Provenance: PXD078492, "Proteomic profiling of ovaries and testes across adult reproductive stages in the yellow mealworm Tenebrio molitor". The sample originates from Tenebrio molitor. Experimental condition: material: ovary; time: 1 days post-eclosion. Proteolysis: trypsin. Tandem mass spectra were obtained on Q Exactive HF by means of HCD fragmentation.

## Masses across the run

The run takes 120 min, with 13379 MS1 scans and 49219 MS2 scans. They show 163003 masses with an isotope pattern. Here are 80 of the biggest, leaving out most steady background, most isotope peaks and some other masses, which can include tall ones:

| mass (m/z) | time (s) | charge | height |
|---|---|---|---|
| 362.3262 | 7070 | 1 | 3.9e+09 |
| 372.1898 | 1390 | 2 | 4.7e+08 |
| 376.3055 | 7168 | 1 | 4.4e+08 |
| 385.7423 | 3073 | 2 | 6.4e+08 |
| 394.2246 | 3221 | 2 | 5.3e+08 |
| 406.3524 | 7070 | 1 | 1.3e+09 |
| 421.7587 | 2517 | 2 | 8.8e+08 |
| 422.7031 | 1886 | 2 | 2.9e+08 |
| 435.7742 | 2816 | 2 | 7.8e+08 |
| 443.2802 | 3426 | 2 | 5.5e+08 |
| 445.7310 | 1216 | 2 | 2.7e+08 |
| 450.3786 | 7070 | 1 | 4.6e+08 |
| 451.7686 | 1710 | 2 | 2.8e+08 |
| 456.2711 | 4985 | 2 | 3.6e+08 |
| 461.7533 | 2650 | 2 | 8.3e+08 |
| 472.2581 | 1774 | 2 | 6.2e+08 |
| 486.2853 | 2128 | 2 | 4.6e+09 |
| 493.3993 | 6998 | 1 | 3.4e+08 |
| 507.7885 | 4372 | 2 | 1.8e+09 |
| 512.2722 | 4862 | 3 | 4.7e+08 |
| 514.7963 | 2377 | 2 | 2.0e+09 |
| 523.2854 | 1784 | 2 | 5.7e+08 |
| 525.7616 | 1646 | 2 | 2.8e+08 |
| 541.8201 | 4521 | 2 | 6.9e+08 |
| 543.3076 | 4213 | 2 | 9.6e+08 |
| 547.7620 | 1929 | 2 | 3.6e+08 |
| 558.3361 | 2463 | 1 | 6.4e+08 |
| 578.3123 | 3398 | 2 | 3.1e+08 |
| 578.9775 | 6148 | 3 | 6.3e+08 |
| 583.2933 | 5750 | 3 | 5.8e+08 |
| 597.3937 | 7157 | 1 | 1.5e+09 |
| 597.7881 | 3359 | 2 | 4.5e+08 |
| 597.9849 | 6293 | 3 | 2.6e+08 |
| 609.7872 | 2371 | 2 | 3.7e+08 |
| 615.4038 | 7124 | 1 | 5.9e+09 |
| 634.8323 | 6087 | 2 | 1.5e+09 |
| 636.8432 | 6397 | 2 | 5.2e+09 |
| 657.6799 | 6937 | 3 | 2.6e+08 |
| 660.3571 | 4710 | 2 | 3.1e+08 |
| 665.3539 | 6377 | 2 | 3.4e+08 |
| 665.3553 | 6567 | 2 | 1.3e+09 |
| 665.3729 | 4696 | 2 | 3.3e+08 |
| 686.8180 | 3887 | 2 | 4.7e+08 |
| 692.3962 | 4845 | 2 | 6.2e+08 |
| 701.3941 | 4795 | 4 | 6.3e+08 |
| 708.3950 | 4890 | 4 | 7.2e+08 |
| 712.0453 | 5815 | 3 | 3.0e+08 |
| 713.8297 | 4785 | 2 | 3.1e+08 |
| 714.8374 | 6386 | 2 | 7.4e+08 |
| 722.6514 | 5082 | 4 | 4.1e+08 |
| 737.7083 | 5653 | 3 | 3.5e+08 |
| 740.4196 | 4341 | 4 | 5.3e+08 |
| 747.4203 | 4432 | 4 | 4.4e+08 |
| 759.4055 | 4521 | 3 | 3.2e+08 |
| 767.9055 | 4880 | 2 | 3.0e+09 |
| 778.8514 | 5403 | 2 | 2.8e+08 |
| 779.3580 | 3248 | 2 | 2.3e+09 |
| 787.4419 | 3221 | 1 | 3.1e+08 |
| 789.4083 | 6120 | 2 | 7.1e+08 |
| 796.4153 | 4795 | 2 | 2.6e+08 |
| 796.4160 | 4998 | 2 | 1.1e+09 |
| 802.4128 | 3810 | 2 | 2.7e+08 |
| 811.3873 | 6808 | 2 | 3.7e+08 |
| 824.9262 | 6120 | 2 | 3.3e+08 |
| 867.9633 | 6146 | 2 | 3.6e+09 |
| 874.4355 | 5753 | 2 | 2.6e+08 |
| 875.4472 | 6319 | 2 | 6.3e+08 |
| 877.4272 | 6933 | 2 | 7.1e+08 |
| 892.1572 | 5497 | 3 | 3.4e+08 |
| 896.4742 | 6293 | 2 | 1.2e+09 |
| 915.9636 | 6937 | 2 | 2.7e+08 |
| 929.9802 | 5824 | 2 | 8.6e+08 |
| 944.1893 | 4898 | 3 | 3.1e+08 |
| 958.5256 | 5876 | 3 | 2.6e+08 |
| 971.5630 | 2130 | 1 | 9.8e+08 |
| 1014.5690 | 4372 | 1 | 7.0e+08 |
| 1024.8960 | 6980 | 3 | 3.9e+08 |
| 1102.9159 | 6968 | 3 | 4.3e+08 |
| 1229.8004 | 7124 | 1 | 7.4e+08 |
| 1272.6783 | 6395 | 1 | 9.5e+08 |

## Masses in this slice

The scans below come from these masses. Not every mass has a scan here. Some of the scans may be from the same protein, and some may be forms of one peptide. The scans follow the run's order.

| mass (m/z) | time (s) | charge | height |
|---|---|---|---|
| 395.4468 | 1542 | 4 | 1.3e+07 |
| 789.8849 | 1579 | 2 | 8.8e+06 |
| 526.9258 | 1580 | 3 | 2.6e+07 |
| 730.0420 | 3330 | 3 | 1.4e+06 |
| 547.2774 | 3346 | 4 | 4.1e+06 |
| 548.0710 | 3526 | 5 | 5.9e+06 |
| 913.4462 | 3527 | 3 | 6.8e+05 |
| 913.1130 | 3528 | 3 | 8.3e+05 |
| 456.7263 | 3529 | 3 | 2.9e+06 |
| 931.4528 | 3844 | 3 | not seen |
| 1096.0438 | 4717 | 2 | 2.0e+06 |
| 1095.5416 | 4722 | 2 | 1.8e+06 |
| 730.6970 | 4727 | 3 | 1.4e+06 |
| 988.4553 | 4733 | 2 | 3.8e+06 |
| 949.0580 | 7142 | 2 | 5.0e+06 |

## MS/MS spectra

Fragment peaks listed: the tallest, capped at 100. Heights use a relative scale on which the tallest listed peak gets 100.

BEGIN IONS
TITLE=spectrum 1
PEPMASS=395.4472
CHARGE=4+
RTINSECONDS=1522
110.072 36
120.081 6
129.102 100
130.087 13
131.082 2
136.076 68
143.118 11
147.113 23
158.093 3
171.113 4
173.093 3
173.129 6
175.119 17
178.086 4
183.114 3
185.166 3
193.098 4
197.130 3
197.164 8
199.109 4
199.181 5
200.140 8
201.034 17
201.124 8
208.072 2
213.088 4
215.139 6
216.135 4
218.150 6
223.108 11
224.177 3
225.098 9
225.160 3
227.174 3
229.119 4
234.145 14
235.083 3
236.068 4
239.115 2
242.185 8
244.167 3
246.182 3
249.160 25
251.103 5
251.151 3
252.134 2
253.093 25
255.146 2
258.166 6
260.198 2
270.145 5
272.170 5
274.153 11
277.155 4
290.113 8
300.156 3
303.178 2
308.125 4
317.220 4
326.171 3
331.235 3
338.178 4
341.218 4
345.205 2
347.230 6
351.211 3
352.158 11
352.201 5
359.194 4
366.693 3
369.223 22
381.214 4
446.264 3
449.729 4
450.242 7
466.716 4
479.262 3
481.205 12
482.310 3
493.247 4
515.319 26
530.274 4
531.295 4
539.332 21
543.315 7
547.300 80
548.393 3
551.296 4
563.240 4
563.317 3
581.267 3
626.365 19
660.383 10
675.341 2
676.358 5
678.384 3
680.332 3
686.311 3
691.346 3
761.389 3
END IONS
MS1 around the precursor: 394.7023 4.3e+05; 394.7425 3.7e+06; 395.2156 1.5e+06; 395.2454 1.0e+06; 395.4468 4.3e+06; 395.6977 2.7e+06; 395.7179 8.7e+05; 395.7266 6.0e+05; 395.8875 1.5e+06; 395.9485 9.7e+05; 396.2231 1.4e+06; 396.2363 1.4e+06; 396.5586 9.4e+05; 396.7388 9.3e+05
Rank 1: DHVEISHNYHLSK (confident)
Fragment assignments: Imm-H = 110.072 | y1-18 = 129.102 | y1-17 = 130.087 | Imm-Y = 136.076 | y1 = 147.113 | y2-18 = 216.135 | a2 = 225.098 | y2 = 234.145 | b2-18 = 235.083 | b2 = 253.093 | y7^3+ = 300.156 | y3 = 347.230 | b3 = 352.158 | y12^4+ = 366.693 | y7^2+ = 449.729 | b8^2+ = 466.716 | int HVEI = 479.262 | b4 = 481.205 | y8^2+ = 493.247 | y6 = 761.389

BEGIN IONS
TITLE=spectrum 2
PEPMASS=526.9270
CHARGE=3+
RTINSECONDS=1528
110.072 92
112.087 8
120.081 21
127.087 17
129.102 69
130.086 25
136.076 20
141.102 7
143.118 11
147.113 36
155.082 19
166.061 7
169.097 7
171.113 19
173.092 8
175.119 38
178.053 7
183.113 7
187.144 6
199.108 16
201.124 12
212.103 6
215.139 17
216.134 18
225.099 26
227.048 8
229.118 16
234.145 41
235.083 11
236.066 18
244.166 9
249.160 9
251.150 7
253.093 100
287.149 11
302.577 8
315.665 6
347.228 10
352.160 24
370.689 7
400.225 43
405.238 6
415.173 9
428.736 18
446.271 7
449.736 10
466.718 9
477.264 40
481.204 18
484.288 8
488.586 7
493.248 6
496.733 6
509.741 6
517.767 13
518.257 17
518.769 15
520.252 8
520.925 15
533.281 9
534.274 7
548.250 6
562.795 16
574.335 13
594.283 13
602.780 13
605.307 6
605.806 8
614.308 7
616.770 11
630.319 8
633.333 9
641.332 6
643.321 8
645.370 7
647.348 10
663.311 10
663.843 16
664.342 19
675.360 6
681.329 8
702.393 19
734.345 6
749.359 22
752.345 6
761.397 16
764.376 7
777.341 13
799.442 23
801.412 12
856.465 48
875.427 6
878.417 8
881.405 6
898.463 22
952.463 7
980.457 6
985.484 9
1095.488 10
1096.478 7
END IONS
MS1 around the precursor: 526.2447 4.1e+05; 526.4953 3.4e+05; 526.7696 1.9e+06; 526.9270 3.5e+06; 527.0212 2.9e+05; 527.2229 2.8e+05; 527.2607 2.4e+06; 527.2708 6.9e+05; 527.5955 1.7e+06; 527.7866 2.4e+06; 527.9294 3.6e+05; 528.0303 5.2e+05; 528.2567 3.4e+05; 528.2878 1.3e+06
The same neutral mass as scan 1, at another charge and at about the same time. Shared peaks include that scan's b4, b8^2+, y1, y2, y3, y6, y7^2+ and y8^2+.
Rank 1: DHVEISHNYHLSK (confident)
Fragment assignments: Imm-H = 110.072 | y1-18 = 129.102 | y1-17 = 130.086 | Imm-Y = 136.076 | y1 = 147.113 | int IS-18 = 183.113 | int IS = 201.124 | y2-18 = 216.134 | a2 = 225.099 | int VE = 229.118 | y2 = 234.145 | b2-18 = 235.083 | int HL = 251.150 | b2 = 253.093 | y5-17^2+ = 315.665 | y3 = 347.228 | b3 = 352.160 | int HNY = 415.173 | y7^2+ = 449.736 | b8^2+ = 466.718 | b4 = 481.204 | y4 = 484.288 | y12^3+ = 488.586 | y8^2+ = 493.248 | precursor-18^3+ = 520.925 | b9^2+ = 548.250 | b5 = 594.283 | y10-18^2+ = 605.307 | y10-17^2+ = 605.806 | y10^2+ = 614.308 | b10^2+ = 616.770 | y5-17 = 630.319 | y5 = 647.348 | b6-18 = 663.311 | y11^2+ = 663.843 | y11^2+ 13C = 664.342 | b6 = 681.329 | y6 = 761.397 | y7 = 898.463 | y8 = 985.484 | b9 = 1095.488
Probable co-eluting peptide: TPGPGAQSALR, charge 2, m/z 527.79; its peaks: y1 = 175.119 | b2 = 199.108 | y4 = 446.271 | y5 = 574.335 | y6 = 645.370 | y7 = 702.393 | y8 = 799.442 | y9 = 856.465

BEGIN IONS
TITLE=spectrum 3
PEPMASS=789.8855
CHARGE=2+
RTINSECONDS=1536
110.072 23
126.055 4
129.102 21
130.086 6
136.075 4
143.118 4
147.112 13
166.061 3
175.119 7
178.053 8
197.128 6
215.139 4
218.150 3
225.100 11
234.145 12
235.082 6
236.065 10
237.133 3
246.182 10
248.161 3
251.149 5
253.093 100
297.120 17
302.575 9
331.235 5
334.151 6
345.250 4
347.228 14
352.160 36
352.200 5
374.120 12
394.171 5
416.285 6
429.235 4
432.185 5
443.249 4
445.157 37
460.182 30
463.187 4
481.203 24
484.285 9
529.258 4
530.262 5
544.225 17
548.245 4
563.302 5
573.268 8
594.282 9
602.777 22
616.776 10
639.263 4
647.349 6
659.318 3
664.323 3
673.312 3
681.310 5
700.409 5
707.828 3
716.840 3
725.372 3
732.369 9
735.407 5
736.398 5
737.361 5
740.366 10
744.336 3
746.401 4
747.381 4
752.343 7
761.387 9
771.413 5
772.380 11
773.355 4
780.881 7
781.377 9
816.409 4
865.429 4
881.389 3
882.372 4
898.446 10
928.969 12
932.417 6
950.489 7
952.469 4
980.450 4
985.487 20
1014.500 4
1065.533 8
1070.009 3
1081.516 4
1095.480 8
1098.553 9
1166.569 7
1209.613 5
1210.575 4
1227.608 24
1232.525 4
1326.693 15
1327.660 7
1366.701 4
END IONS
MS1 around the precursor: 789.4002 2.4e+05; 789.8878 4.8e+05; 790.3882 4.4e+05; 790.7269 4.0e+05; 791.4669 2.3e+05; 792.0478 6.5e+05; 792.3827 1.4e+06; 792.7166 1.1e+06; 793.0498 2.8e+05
The same neutral mass as scan 2, in a different charge state and at about the same time. The peaks in common include scan 2's y1, y2, y3, y4, y5, y6, y7 and y8.
Rank 1: DHVEISHNYHLSK (confident)
Fragment assignments: Imm-H = 110.072 | y1-18 = 129.102 | y1-17 = 130.086 | Imm-Y = 136.075 | y1 = 147.112 | a2 = 225.100 | y2 = 234.145 | b2-18 = 235.082 | int HV = 237.133 | int HL = 251.149 | b2 = 253.093 | b3-18 = 334.151 | y3 = 347.228 | b3 = 352.160 | int VEIS = 429.235 | b4-18 = 463.187 | b4 = 481.203 | y4 = 484.285 | b9^2+ = 548.245 | b5 = 594.282 | b10^2+ = 616.776 | y5 = 647.349 | b11-18^2+ = 664.323 | b11^2+ = 673.312 | b6 = 681.310 | b12-18^2+ = 707.828 | b12^2+ = 716.840 | y12^2+ = 732.369 | y6 = 761.387 | precursor-18^2+ = 780.881 | precursor-17^2+ = 781.377 | y7 = 898.446 | b8 = 932.417 | y8 = 985.487 | b9 = 1095.480 | y9 = 1098.553 | y10-18 = 1209.613 | y10-17 = 1210.575 | y10 = 1227.608 | b10 = 1232.525 | y11 = 1326.693

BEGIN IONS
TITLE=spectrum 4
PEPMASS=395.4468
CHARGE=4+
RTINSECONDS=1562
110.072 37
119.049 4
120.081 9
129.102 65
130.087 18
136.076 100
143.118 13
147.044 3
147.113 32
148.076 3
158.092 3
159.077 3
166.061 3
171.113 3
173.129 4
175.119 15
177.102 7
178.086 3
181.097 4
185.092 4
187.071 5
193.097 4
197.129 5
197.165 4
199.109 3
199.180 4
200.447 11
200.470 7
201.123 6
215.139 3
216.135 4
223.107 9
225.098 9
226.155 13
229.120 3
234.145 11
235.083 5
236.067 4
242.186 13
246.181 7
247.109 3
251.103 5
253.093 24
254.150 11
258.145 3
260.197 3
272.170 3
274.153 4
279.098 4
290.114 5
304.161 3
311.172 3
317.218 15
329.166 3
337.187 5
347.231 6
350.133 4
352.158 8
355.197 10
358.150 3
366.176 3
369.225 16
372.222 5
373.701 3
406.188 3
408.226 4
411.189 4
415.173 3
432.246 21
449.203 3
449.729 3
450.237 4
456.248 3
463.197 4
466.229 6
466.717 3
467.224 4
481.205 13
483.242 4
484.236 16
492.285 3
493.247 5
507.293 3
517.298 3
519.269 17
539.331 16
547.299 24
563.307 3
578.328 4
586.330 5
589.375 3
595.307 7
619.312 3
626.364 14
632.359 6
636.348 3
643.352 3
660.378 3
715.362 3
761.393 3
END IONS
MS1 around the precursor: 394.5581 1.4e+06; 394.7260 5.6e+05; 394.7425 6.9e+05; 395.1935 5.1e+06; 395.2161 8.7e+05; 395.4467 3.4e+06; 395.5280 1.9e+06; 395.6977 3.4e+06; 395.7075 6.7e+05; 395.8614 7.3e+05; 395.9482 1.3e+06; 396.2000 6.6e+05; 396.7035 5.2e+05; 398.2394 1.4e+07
Same neutral mass as scan 2, at another charge. Shared peaks include that scan's b4, b8^2+, y1, y2, y3, y6, y7^2+ and y8^2+.
Rank 1: DHVEISHNYHLSK (confident)
Fragment assignments: Imm-H = 110.072 | y1-18 = 129.102 | y1-17 = 130.087 | Imm-Y = 136.076 | y1 = 147.113 | y2-18 = 216.135 | a2 = 225.098 | y2 = 234.145 | b2-18 = 235.083 | b2 = 253.093 | y8^3+ = 329.166 | y3 = 347.231 | b3 = 352.158 | int HVE = 366.176 | int HNY = 415.173 | y7^2+ = 449.729 | b4-18 = 463.197 | b8^2+ = 466.717 | int EISH = 467.224 | b4 = 481.205 | y8-18^2+ = 484.236 | y8^2+ = 493.247 | y6 = 761.393

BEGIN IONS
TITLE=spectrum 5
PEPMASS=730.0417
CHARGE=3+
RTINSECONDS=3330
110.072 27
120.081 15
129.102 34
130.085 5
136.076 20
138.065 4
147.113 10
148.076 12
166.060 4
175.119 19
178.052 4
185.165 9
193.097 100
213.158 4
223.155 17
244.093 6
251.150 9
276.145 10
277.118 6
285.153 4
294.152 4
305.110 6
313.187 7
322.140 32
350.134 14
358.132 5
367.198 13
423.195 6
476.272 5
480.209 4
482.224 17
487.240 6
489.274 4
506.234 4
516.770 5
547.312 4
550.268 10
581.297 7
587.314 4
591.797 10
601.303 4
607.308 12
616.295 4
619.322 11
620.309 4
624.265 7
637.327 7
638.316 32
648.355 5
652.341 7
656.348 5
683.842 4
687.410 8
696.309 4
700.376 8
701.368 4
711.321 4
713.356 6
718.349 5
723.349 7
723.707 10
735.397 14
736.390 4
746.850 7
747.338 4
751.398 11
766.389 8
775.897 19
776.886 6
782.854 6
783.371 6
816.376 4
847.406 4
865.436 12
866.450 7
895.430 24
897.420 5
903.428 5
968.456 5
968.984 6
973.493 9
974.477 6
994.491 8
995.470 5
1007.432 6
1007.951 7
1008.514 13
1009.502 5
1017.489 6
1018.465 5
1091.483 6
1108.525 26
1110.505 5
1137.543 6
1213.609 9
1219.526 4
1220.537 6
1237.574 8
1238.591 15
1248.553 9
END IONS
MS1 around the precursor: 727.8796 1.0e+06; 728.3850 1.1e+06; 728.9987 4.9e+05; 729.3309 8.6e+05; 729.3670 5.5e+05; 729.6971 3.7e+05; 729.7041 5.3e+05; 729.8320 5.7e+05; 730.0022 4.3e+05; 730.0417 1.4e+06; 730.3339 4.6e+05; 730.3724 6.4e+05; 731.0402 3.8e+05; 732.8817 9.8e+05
Rank 1: HIGSVHNLDPVNHNYGSLGR as its M+2 isotope (possible); else HIGSVHN[+0.9840]LDPVNHNYGSLGR as its M+1 isotope (unlikely)
A deamidated peptide is hard to tell from a heavier isotope of the unmodified one.
Fragment assignments (best match): Imm-H = 110.072 | Imm-Y = 136.076 | y1 = 175.119 | a2 = 223.155 | b2 = 251.150 | b9^2+ = 487.240 | y5 = 489.274 | y10-17^2+ = 550.268 | y11^2+ = 607.308 | y6 = 652.341 | precursor-18^3+ = 723.349 | y7 = 766.389 | y8 = 903.428 | y18^2+ = 968.456 | b18-18^2+ = 968.984 | b9 = 973.493 | y9 = 1017.489 | y11 = 1213.609

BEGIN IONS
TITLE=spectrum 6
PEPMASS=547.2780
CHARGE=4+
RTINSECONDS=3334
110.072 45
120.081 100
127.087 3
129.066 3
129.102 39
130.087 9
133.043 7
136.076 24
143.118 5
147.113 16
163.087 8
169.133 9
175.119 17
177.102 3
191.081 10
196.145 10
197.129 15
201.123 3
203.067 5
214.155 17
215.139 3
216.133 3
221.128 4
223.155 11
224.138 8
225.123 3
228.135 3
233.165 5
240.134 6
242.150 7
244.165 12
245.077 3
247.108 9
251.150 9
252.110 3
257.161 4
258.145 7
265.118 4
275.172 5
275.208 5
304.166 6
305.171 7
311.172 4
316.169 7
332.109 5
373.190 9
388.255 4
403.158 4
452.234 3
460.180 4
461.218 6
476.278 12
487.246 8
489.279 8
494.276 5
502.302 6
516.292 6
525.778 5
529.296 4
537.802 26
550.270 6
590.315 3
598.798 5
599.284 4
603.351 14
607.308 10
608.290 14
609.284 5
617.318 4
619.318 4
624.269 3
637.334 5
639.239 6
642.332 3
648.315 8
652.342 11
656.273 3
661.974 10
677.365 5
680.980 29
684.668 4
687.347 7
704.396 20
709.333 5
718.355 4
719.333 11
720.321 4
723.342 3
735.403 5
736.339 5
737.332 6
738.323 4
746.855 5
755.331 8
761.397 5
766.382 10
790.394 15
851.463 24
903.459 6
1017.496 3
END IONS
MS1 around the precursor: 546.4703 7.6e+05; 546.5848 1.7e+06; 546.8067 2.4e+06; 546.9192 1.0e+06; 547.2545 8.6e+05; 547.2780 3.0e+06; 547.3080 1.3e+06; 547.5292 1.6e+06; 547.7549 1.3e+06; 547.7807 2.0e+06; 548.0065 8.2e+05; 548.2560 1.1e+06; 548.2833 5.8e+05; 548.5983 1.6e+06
Rank 1: HIGSVHNLDPVNHNYGSLGR (confident)
Fragment assignments: Imm-H = 110.072 | Imm-Y = 136.076 | y1 = 175.119 | a2 = 223.155 | int IGS-18 = 240.134 | b2 = 251.150 | int IGS = 258.145 | int PVN = 311.172 | b6^2+ = 316.169 | b7^2+ = 373.190 | b9^2+ = 487.246 | y5 = 489.279 | b5 = 494.276 | y10-17^2+ = 550.270 | y11-17^2+ = 598.798 | y11^2+ = 607.308 | b12^2+ = 642.332 | y6 = 652.342 | y7 = 766.382 | y9 = 1017.496
Probable co-eluting peptide: QLFTTNLQK, charge 2, m/z 546.81; its peaks: y1 = 147.113 | b2 = 242.150 | y2 = 275.172 | y3 = 388.255 | y4 = 502.302 | y6 = 704.396 | y7 = 851.463

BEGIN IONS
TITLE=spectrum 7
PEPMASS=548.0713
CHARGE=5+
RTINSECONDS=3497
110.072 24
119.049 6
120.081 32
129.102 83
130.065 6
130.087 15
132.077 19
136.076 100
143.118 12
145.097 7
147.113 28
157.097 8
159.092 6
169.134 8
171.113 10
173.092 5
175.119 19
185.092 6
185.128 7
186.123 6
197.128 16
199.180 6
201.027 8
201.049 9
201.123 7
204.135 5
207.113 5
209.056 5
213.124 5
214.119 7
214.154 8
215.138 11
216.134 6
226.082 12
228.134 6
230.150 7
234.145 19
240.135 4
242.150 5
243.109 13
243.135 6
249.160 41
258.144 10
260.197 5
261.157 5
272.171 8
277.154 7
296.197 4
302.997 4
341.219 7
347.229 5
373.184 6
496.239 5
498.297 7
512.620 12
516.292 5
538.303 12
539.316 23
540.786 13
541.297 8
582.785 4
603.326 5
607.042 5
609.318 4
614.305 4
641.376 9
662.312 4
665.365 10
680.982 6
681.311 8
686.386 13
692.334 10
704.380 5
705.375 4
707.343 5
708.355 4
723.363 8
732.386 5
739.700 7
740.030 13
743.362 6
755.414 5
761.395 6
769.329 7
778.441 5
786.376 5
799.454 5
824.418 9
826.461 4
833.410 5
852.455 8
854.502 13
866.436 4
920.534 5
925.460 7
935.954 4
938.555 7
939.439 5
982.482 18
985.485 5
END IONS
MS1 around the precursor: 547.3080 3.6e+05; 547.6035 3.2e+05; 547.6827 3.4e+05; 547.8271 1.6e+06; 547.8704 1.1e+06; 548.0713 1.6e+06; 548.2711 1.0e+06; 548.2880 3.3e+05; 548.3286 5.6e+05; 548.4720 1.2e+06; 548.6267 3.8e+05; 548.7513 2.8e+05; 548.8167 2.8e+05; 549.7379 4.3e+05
Rank 1: YINQPSYYKDHVEISHNYHLSK as its M+1 isotope (probable)
Fragment assignments: Imm-H = 110.072 | y1-18 = 129.102 | y1-17 = 130.087 | Imm-Y = 136.076 | y1 = 147.113 | y2-18 = 216.134 | y2 = 234.145 | a2 = 249.160 | b2 = 277.154 | y3 = 347.229 | b3-18 = 373.184 | y9-18^2+ = 540.786 | y10^2+ = 614.305 | y17^3+ = 707.343 | y12-18^2+ = 723.363 | y18^3+ = 739.700 | y18^3+ 13C = 740.030 | y6 = 761.395 | y8 = 985.485

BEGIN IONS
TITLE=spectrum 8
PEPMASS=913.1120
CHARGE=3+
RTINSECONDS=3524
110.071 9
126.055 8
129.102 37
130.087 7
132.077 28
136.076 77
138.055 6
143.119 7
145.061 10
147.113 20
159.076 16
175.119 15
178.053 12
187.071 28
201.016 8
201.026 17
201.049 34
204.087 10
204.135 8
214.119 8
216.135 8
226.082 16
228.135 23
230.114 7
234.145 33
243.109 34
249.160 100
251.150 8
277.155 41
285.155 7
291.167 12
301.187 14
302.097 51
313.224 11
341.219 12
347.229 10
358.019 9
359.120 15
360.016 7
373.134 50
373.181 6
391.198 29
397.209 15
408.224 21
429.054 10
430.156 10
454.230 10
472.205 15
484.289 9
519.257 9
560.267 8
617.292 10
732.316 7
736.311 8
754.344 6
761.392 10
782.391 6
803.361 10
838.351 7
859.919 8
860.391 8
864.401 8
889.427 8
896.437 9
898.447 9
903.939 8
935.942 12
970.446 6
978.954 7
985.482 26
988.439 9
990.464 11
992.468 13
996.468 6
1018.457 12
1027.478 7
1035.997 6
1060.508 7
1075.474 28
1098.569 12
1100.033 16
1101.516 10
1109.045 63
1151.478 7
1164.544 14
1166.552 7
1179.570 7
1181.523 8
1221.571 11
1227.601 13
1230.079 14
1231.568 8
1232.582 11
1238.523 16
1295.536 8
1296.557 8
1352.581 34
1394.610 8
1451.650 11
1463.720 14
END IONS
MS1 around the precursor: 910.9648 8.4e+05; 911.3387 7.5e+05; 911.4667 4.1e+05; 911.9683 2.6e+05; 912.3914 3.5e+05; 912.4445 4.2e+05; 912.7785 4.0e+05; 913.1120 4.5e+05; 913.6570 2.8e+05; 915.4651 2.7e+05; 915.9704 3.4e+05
Rank 1: YINQPSYYKDHVEISHNYHLSK as its M+2 isotope (confident)
Fragment assignments: Imm-H = 110.071 | y1-18 = 129.102 | y1-17 = 130.087 | Imm-Y = 136.076 | y1 = 147.113 | y2-18 = 216.135 | y2 = 234.145 | a2 = 249.160 | b2 = 277.155 | y3 = 347.229 | b3-18 = 373.181 | b3 = 391.198 | y4 = 484.289 | b4 = 519.257 | int PSYYKD = 754.344 | y6 = 761.392 | y7 = 898.447 | b16-18^2+ = 978.954 | y8 = 985.482 | b17-18^2+ = 1035.997 | y17^2+ = 1060.508 | y9 = 1098.569 | y18-18^2+ = 1100.033 | y18^2+ = 1109.045 | y19-17^2+ = 1164.544 | y20-17^2+ = 1221.571 | y10 = 1227.601 | y20^2+ = 1230.079 | y12 = 1463.720

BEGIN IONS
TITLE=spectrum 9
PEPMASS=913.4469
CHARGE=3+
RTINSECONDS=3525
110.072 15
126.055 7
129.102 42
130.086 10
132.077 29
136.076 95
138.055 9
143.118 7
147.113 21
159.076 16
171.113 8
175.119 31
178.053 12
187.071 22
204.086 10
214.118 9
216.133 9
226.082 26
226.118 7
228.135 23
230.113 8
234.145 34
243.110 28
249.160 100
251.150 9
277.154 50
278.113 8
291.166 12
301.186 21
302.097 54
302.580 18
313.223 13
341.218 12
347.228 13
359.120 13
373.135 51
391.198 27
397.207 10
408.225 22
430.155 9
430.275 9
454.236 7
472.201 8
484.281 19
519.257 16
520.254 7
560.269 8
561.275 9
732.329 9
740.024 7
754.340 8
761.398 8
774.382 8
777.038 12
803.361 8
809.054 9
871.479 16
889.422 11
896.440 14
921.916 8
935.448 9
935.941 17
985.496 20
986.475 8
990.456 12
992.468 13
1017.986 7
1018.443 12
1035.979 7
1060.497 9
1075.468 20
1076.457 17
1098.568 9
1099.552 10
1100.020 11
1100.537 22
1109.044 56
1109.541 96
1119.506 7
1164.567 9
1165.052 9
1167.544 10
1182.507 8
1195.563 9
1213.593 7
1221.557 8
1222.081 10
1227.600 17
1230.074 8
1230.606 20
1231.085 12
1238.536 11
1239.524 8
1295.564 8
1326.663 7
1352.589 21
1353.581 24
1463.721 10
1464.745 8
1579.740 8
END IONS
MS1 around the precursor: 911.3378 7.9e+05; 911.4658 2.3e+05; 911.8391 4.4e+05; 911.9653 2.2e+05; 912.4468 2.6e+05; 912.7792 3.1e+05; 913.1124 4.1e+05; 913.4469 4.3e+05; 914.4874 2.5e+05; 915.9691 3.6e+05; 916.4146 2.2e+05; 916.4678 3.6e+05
Rank 1: YINQPSYYKDHVEISHNYHLSK as its M+3 isotope (confident)
Fragment assignments: Imm-H = 110.072 | y1-18 = 129.102 | y1-17 = 130.086 | Imm-Y = 136.076 | y1 = 147.113 | y2-18 = 216.133 | y2 = 234.145 | a2 = 249.160 | b2 = 277.154 | y3 = 347.228 | b3 = 391.198 | y4 = 484.281 | b4 = 519.257 | int PSYYKD = 754.340 | y6 = 761.398 | y15^2+ = 935.448 | y8 = 985.496 | b17-18^2+ = 1035.979 | y17^2+ = 1060.497 | y9 = 1098.568 | y18-18^2+ = 1100.020 | y18-17^2+ = 1100.537 | y18^2+ = 1109.044 | y18^2+ 13C = 1109.541 | y19-17^2+ = 1164.567 | y20-17^2+ = 1221.557 | y10 = 1227.600 | y20^2+ = 1230.074 | y11 = 1326.663 | y12 = 1463.721

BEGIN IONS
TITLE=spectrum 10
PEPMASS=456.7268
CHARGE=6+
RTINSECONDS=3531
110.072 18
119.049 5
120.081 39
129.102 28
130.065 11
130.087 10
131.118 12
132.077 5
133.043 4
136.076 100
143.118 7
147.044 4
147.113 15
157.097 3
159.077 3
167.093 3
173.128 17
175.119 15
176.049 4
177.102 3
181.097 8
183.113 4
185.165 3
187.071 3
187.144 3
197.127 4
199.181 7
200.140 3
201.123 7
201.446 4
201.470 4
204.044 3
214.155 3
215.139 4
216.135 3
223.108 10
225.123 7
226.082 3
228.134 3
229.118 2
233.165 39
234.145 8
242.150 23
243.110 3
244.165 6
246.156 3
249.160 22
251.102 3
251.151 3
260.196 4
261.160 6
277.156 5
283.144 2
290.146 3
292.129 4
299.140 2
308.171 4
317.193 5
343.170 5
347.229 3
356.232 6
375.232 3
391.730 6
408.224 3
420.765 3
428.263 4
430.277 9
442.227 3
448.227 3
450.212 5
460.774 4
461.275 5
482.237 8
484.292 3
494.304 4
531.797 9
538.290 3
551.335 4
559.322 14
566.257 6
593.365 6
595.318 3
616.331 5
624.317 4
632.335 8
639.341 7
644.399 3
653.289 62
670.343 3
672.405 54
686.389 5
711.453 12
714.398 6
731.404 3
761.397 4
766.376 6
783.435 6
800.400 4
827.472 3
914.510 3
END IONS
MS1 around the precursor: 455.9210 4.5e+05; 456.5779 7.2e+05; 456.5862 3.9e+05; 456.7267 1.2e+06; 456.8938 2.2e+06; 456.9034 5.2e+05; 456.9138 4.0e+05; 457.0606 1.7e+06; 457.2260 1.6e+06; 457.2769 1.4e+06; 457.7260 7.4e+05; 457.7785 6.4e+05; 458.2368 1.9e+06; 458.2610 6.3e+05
Relative to scan 1, this peptide measures about 1156.56 Da heavier. Recurring here: scan 1's y1, y2, y3 and y6.
Rank 1: YINQPSYYKDHVEISHNYHLSK (probable)
Fragment assignments: Imm-H = 110.072 | y1-18 = 129.102 | y1-17 = 130.087 | Imm-Y = 136.076 | y1 = 147.113 | y2-18 = 216.135 | y2 = 234.145 | a2 = 249.160 | b2 = 277.156 | y3 = 347.229 | y4 = 484.292 | y6 = 761.397

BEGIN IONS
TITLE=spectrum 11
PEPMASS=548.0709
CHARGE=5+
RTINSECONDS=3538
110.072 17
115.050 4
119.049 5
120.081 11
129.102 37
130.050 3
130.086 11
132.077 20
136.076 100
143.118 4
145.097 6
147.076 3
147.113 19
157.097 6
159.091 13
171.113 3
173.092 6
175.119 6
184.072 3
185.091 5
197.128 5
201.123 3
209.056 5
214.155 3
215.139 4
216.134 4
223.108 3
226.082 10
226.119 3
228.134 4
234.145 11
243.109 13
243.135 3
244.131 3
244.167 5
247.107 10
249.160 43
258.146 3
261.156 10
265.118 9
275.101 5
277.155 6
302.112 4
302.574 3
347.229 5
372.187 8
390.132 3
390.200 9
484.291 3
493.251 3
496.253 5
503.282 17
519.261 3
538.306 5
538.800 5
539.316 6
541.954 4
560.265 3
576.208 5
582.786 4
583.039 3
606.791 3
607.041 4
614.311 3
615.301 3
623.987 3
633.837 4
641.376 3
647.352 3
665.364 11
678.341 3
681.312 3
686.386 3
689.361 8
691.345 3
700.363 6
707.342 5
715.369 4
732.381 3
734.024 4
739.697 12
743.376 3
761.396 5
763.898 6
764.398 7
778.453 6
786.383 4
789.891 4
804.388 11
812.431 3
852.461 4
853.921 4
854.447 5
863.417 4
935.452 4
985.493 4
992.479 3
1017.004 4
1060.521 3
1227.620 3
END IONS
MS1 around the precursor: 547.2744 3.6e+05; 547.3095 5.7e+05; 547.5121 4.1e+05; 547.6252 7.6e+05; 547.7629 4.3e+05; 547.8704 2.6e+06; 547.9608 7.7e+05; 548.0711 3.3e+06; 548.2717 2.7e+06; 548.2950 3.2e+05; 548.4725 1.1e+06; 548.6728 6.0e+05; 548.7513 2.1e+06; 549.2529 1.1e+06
Rank 1: YINQPSYYKDHVEISHNYHLSK as its M+1 isotope (confident)
Fragment assignments: Imm-H = 110.072 | y1-18 = 129.102 | y1-17 = 130.086 | Imm-Y = 136.076 | y1 = 147.113 | int PS-28 = 157.097 | int PS = 185.091 | int IS = 201.123 | int EI-28 = 215.139 | y2-18 = 216.134 | int QP = 226.119 | int IN = 228.134 | y2 = 234.145 | int NQ = 243.109 | int EI = 243.135 | int KD = 244.131 | a2 = 249.160 | b2 = 277.155 | y3 = 347.229 | y4 = 484.291 | y8^2+ = 493.251 | b4 = 519.261 | y10^2+ = 614.311 | y15^3+ = 623.987 | y5 = 647.352 | y16^3+ = 678.341 | y17^3+ = 707.342 | y12^2+ = 732.381 | y18^3+ = 739.697 | y6-18 = 743.376 | y6 = 761.396 | y13^2+ = 789.891 | y14^2+ = 853.921 | y15^2+ = 935.452 | y8 = 985.493 | y16^2+ = 1017.004 | y17^2+ = 1060.521 | y10 = 1227.620

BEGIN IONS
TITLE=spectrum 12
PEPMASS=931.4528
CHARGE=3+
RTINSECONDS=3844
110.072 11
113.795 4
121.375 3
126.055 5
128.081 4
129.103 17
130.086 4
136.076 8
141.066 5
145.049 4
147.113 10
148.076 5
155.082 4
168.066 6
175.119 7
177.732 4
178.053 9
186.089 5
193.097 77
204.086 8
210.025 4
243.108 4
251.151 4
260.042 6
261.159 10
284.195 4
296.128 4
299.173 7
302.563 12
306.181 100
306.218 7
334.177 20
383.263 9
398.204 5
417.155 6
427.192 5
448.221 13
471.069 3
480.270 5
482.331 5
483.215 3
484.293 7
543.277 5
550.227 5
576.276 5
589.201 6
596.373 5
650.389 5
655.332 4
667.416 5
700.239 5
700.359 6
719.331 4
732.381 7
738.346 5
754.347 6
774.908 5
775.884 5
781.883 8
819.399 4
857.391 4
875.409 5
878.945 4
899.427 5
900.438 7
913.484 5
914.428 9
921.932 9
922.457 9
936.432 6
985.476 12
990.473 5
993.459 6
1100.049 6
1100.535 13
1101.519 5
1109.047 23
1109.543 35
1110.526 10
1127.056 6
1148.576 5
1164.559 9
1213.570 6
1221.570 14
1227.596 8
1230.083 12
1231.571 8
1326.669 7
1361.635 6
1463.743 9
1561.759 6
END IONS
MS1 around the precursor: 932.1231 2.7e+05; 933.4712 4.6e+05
Rank 1: [+57.0215]-YINQPSYYKDHVEISHNYHLSK (unlikely)
Fragment assignments: Imm-H = 110.072 | y1-18 = 129.103 | y1-17 = 130.086 | Imm-Y = 136.076 | y1 = 147.113 | a1 = 193.097 | int NQ = 243.108 | int HL = 251.151 | a2 = 306.181 | b2 = 334.177 | int NQPS = 427.192 | b3 = 448.221 | y4 = 484.293 | b4 = 576.276 | b5-18 = 655.332 | y12^2+ = 732.381 | int PSYYKD = 754.347 | y8 = 985.476 | y18-18^2+ = 1100.049 | y18-17^2+ = 1100.535 | y18^2+ = 1109.047 | y18^2+ 13C = 1109.543 | y19-17^2+ = 1164.559 | y20-17^2+ = 1221.570 | y10 = 1227.596 | y20^2+ = 1230.083 | y11 = 1326.669 | y12 = 1463.743 | y13-17 = 1561.759

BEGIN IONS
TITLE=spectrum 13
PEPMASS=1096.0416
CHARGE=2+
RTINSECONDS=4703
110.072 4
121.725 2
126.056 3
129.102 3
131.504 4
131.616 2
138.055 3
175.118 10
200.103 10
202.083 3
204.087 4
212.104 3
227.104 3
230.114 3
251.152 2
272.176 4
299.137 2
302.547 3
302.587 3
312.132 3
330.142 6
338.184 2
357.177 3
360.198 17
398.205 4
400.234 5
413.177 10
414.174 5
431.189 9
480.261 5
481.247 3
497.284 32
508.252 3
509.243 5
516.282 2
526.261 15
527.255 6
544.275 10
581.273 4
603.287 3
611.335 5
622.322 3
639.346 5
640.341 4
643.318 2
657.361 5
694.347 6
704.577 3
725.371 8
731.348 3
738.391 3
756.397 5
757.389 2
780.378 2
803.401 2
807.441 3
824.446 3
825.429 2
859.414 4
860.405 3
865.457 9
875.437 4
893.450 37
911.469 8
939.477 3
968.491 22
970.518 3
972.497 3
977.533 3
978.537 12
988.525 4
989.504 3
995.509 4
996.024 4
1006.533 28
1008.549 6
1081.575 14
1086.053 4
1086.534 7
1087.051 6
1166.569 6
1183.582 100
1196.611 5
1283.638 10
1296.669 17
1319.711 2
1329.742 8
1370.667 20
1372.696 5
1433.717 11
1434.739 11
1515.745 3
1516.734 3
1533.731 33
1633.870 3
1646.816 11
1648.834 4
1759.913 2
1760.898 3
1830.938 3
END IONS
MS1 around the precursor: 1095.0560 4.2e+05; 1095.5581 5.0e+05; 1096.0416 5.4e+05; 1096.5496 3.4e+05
Rank 1: NSQTLIYSSDIGSVNNPPQR as its M+1 isotope (confident)
Fragment assignments: y1 = 175.118 | b2 = 202.083 | int NP = 212.104 | int QT = 230.114 | b3-18 = 312.132 | b3 = 330.142 | y3 = 400.234 | b4-18 = 413.177 | b4 = 431.189 | y4-17 = 480.261 | y4 = 497.284 | a5 = 516.282 | b5-18 = 526.261 | b5-17 = 527.255 | b5 = 544.275 | y5 = 611.335 | b6-18 = 639.346 | b6-17 = 640.341 | b6 = 657.361 | y6 = 725.371 | b7-17 = 803.401 | y7 = 824.446 | y8-18 = 893.450 | y8 = 911.469 | y9 = 968.491 | y10 = 1081.575 | precursor-18^2+ = 1086.534 | precursor-17^2+ = 1087.051 | y11 = 1196.611 | y12 = 1283.638 | y13 = 1370.667 | y14-18 = 1515.745 | y14 = 1533.731 | y15 = 1646.816 | y16 = 1759.913

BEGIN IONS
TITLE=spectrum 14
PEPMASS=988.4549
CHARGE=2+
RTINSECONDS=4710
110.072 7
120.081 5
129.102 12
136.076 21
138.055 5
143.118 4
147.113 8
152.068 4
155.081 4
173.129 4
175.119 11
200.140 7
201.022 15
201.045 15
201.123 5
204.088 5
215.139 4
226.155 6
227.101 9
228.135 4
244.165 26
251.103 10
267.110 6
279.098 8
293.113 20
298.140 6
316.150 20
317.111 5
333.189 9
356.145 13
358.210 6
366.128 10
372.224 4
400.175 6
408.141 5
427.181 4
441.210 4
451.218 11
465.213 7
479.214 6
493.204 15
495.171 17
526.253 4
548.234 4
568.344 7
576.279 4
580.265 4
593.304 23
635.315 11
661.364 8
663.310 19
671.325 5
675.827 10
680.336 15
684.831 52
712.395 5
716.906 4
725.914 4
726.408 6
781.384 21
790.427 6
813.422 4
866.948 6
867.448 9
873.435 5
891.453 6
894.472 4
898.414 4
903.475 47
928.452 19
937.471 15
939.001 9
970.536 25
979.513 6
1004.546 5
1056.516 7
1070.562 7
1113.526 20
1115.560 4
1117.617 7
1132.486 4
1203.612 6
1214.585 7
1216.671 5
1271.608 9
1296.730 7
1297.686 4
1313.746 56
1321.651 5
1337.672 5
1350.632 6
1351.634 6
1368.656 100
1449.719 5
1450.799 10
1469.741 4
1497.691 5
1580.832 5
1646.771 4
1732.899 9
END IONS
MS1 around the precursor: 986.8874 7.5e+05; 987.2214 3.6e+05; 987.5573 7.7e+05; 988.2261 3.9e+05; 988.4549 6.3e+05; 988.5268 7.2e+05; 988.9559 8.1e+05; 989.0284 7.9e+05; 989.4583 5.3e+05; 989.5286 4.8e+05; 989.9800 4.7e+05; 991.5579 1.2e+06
Rank 1: ISDYEPGTGQFTSPYSAR (confident)
Fragment assignments: Imm-F = 120.081 | Imm-Y = 136.076 | a2 = 173.129 | y1 = 175.119 | b2 = 201.123 | b3-18 = 298.140 | b3 = 316.150 | y3 = 333.189 | int SDY = 366.128 | int DYE = 408.141 | int PGTGQ = 441.210 | a4 = 451.218 | b4 = 479.214 | int SDYE = 495.171 | y5-17 = 576.279 | y5 = 593.304 | y6-17 = 663.310 | y13-18^2+ = 675.827 | y6 = 680.336 | y13^2+ = 684.831 | y7 = 781.384 | y8 = 928.452 | y9 = 1056.516 | y10 = 1113.526 | y11 = 1214.585 | y12 = 1271.608 | y13-18 = 1350.632 | y13-17 = 1351.634 | y13 = 1368.656 | y14 = 1497.691

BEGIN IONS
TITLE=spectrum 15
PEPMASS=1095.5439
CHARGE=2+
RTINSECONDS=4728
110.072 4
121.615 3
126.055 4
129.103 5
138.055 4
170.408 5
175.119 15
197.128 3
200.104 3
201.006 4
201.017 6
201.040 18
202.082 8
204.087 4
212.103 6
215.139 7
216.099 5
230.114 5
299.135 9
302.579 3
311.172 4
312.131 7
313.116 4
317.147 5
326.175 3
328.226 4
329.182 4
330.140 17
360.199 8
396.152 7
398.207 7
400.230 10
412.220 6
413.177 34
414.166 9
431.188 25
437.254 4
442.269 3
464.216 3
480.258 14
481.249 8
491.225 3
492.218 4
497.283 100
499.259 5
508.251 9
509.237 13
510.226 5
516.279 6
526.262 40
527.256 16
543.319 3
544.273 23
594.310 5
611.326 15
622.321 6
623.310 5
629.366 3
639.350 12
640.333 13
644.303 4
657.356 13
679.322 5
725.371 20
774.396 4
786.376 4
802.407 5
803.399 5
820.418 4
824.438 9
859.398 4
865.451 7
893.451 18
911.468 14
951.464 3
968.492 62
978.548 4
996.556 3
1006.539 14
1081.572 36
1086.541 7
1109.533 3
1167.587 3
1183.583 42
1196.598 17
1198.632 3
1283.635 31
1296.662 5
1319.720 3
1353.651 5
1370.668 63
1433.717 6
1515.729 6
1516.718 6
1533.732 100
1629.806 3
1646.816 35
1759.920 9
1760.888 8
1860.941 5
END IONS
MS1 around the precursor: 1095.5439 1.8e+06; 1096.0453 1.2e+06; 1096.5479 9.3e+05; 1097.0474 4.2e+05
Rank 1: NSQTLIYSSDIGSVNNPPQR (confident)
Fragment assignments: y1 = 175.119 | int TL-18 = 197.128 | b2 = 202.082 | int NP = 212.103 | int TL = 215.139 | int SQ = 216.099 | int QT = 230.114 | int SQT-18 = 299.135 | b3-18 = 312.131 | b3-17 = 313.116 | int SQT = 317.147 | int TLI = 328.226 | b3 = 330.140 | y3 = 400.230 | b4-18 = 413.177 | b4-17 = 414.166 | b4 = 431.188 | y4-17 = 480.258 | y4 = 497.283 | a5 = 516.279 | b5-18 = 526.262 | b5 = 544.273 | y5 = 611.326 | a6 = 629.366 | b6-18 = 639.350 | b6-17 = 640.333 | b6 = 657.356 | y6 = 725.371 | b7-18 = 802.407 | b7-17 = 803.399 | b7 = 820.418 | y7 = 824.438 | y8-18 = 893.451 | y8 = 911.468 | y9-17 = 951.464 | y9 = 968.492 | y10 = 1081.572 | precursor-18^2+ = 1086.541 | y11 = 1196.598 | y12 = 1283.635 | y13-17 = 1353.651 | y13 = 1370.668 | y14-18 = 1515.729 | y14-17 = 1516.718 | y14 = 1533.732 | y15-17 = 1629.806 | y15 = 1646.816 | y17 = 1860.941

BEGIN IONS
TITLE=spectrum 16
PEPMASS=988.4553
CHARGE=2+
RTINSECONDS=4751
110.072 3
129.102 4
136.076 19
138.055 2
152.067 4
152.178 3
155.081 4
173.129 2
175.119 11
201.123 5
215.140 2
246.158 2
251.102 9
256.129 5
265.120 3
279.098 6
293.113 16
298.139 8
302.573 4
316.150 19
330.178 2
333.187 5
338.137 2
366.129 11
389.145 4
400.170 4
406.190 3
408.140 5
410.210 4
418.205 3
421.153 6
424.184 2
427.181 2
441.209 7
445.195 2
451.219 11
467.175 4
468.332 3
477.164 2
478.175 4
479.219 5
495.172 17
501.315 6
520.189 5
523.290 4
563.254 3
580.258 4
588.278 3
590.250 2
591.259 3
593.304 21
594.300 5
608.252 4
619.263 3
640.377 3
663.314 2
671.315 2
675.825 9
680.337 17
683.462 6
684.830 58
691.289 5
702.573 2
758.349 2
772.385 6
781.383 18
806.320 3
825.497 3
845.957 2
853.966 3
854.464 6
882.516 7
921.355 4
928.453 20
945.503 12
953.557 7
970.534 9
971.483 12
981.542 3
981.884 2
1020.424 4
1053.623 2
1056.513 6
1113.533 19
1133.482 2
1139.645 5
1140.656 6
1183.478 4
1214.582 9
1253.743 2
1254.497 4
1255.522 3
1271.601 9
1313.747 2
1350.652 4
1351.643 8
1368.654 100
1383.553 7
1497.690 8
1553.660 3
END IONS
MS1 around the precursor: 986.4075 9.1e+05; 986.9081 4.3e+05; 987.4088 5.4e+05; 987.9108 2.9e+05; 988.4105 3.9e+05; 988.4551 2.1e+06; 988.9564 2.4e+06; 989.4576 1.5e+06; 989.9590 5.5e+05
Same precursor as scan 14. Shared peaks include scan 14's y8, y9, y10, y11, y12, y13, y13^2+ and y14.
Rank 1: ISDYEPGTGQFTSPYSAR (confident)
Fragment assignments: Imm-Y = 136.076 | int PG = 155.081 | a2 = 173.129 | y1 = 175.119 | b2 = 201.123 | y2 = 246.158 | int YS = 251.102 | int PGT = 256.129 | int YE-28 = 265.120 | int DY = 279.098 | int YE = 293.113 | b3-18 = 298.139 | b3 = 316.150 | y3 = 333.187 | int SDY = 366.129 | int DYE = 408.140 | int PGTGQ = 441.209 | int SDYE = 495.172 | a5 = 580.258 | int PGTGQF = 588.278 | b5-18 = 590.250 | y5 = 593.304 | b5 = 608.252 | y6-17 = 663.314 | y13-18^2+ = 675.825 | y6 = 680.337 | y13^2+ = 684.830 | y7 = 781.383 | y8 = 928.453 | y9 = 1056.513 | y10 = 1113.533 | y11 = 1214.582 | y12 = 1271.601 | y13-18 = 1350.652 | y13 = 1368.654 | y14 = 1497.690

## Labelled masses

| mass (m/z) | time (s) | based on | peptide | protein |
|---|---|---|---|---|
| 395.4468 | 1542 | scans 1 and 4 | DHVEISHNYHLSK | a variant or close relative of Hexamerin 2 (Q95PI7) |
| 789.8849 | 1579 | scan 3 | DHVEISHNYHLSK | a variant or close relative of Hexamerin 2 (Q95PI7) |
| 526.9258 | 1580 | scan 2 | DHVEISHNYHLSK | a variant or close relative of Hexamerin 2 (Q95PI7) |
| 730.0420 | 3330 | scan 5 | HIGSVHNLDPVNHNYGSLGR as its M+2 isotope (uncertain) | 3-hydroxyisobutyrate dehydrogenase (A0A8J6HE63), if the peptide is right |
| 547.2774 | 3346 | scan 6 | HIGSVHNLDPVNHNYGSLGR | 3-hydroxyisobutyrate dehydrogenase (A0A8J6HE63) |
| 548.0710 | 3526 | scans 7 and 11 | YINQPSYYKDHVEISHNYHLSK as its M+1 isotope | a variant or close relative of Hexamerin 2 (Q95PI7) |
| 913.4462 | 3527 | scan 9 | YINQPSYYKDHVEISHNYHLSK as its M+3 isotope | a variant or close relative of Hexamerin 2 (Q95PI7) |
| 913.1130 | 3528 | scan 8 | YINQPSYYKDHVEISHNYHLSK as its M+2 isotope | a variant or close relative of Hexamerin 2 (Q95PI7) |
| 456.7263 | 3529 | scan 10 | YINQPSYYKDHVEISHNYHLSK | a variant or close relative of Hexamerin 2 (Q95PI7) |
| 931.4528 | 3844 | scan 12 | [+57.0215]-YINQPSYYKDHVEISHNYHLSK (only a guess) | a variant or close relative of Hexamerin 2 (Q95PI7), if the peptide is right |
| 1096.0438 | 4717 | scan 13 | NSQTLIYSSDIGSVNNPPQR as its M+1 isotope | 3-hydroxyisobutyrate dehydrogenase (A0A8J6HE63) |
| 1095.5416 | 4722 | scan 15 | NSQTLIYSSDIGSVNNPPQR | 3-hydroxyisobutyrate dehydrogenase (A0A8J6HE63) |
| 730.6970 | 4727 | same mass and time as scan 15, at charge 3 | NSQTLIYSSDIGSVNNPPQR | 3-hydroxyisobutyrate dehydrogenase (A0A8J6HE63) |
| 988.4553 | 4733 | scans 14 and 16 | ISDYEPGTGQFTSPYSAR | 3-hydroxyisobutyrate dehydrogenase (A0A8J6HE63) |
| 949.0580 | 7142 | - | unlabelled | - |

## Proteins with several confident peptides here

- Scans 1, 2, 3, 4, 7, 8, 9, 10 and 11: 2 peptides of Hexamerin 2 (Q95PI7) or of its close relatives. Scan 12 may belong here too.
- Scans 6, 13, 14, 15 and 16: 3 peptides of 3-hydroxyisobutyrate dehydrogenase (GEV33_009687, A0A8J6HE63). These scans cover residues 932-989 of its 1047 residues. Scan 5 may belong here too.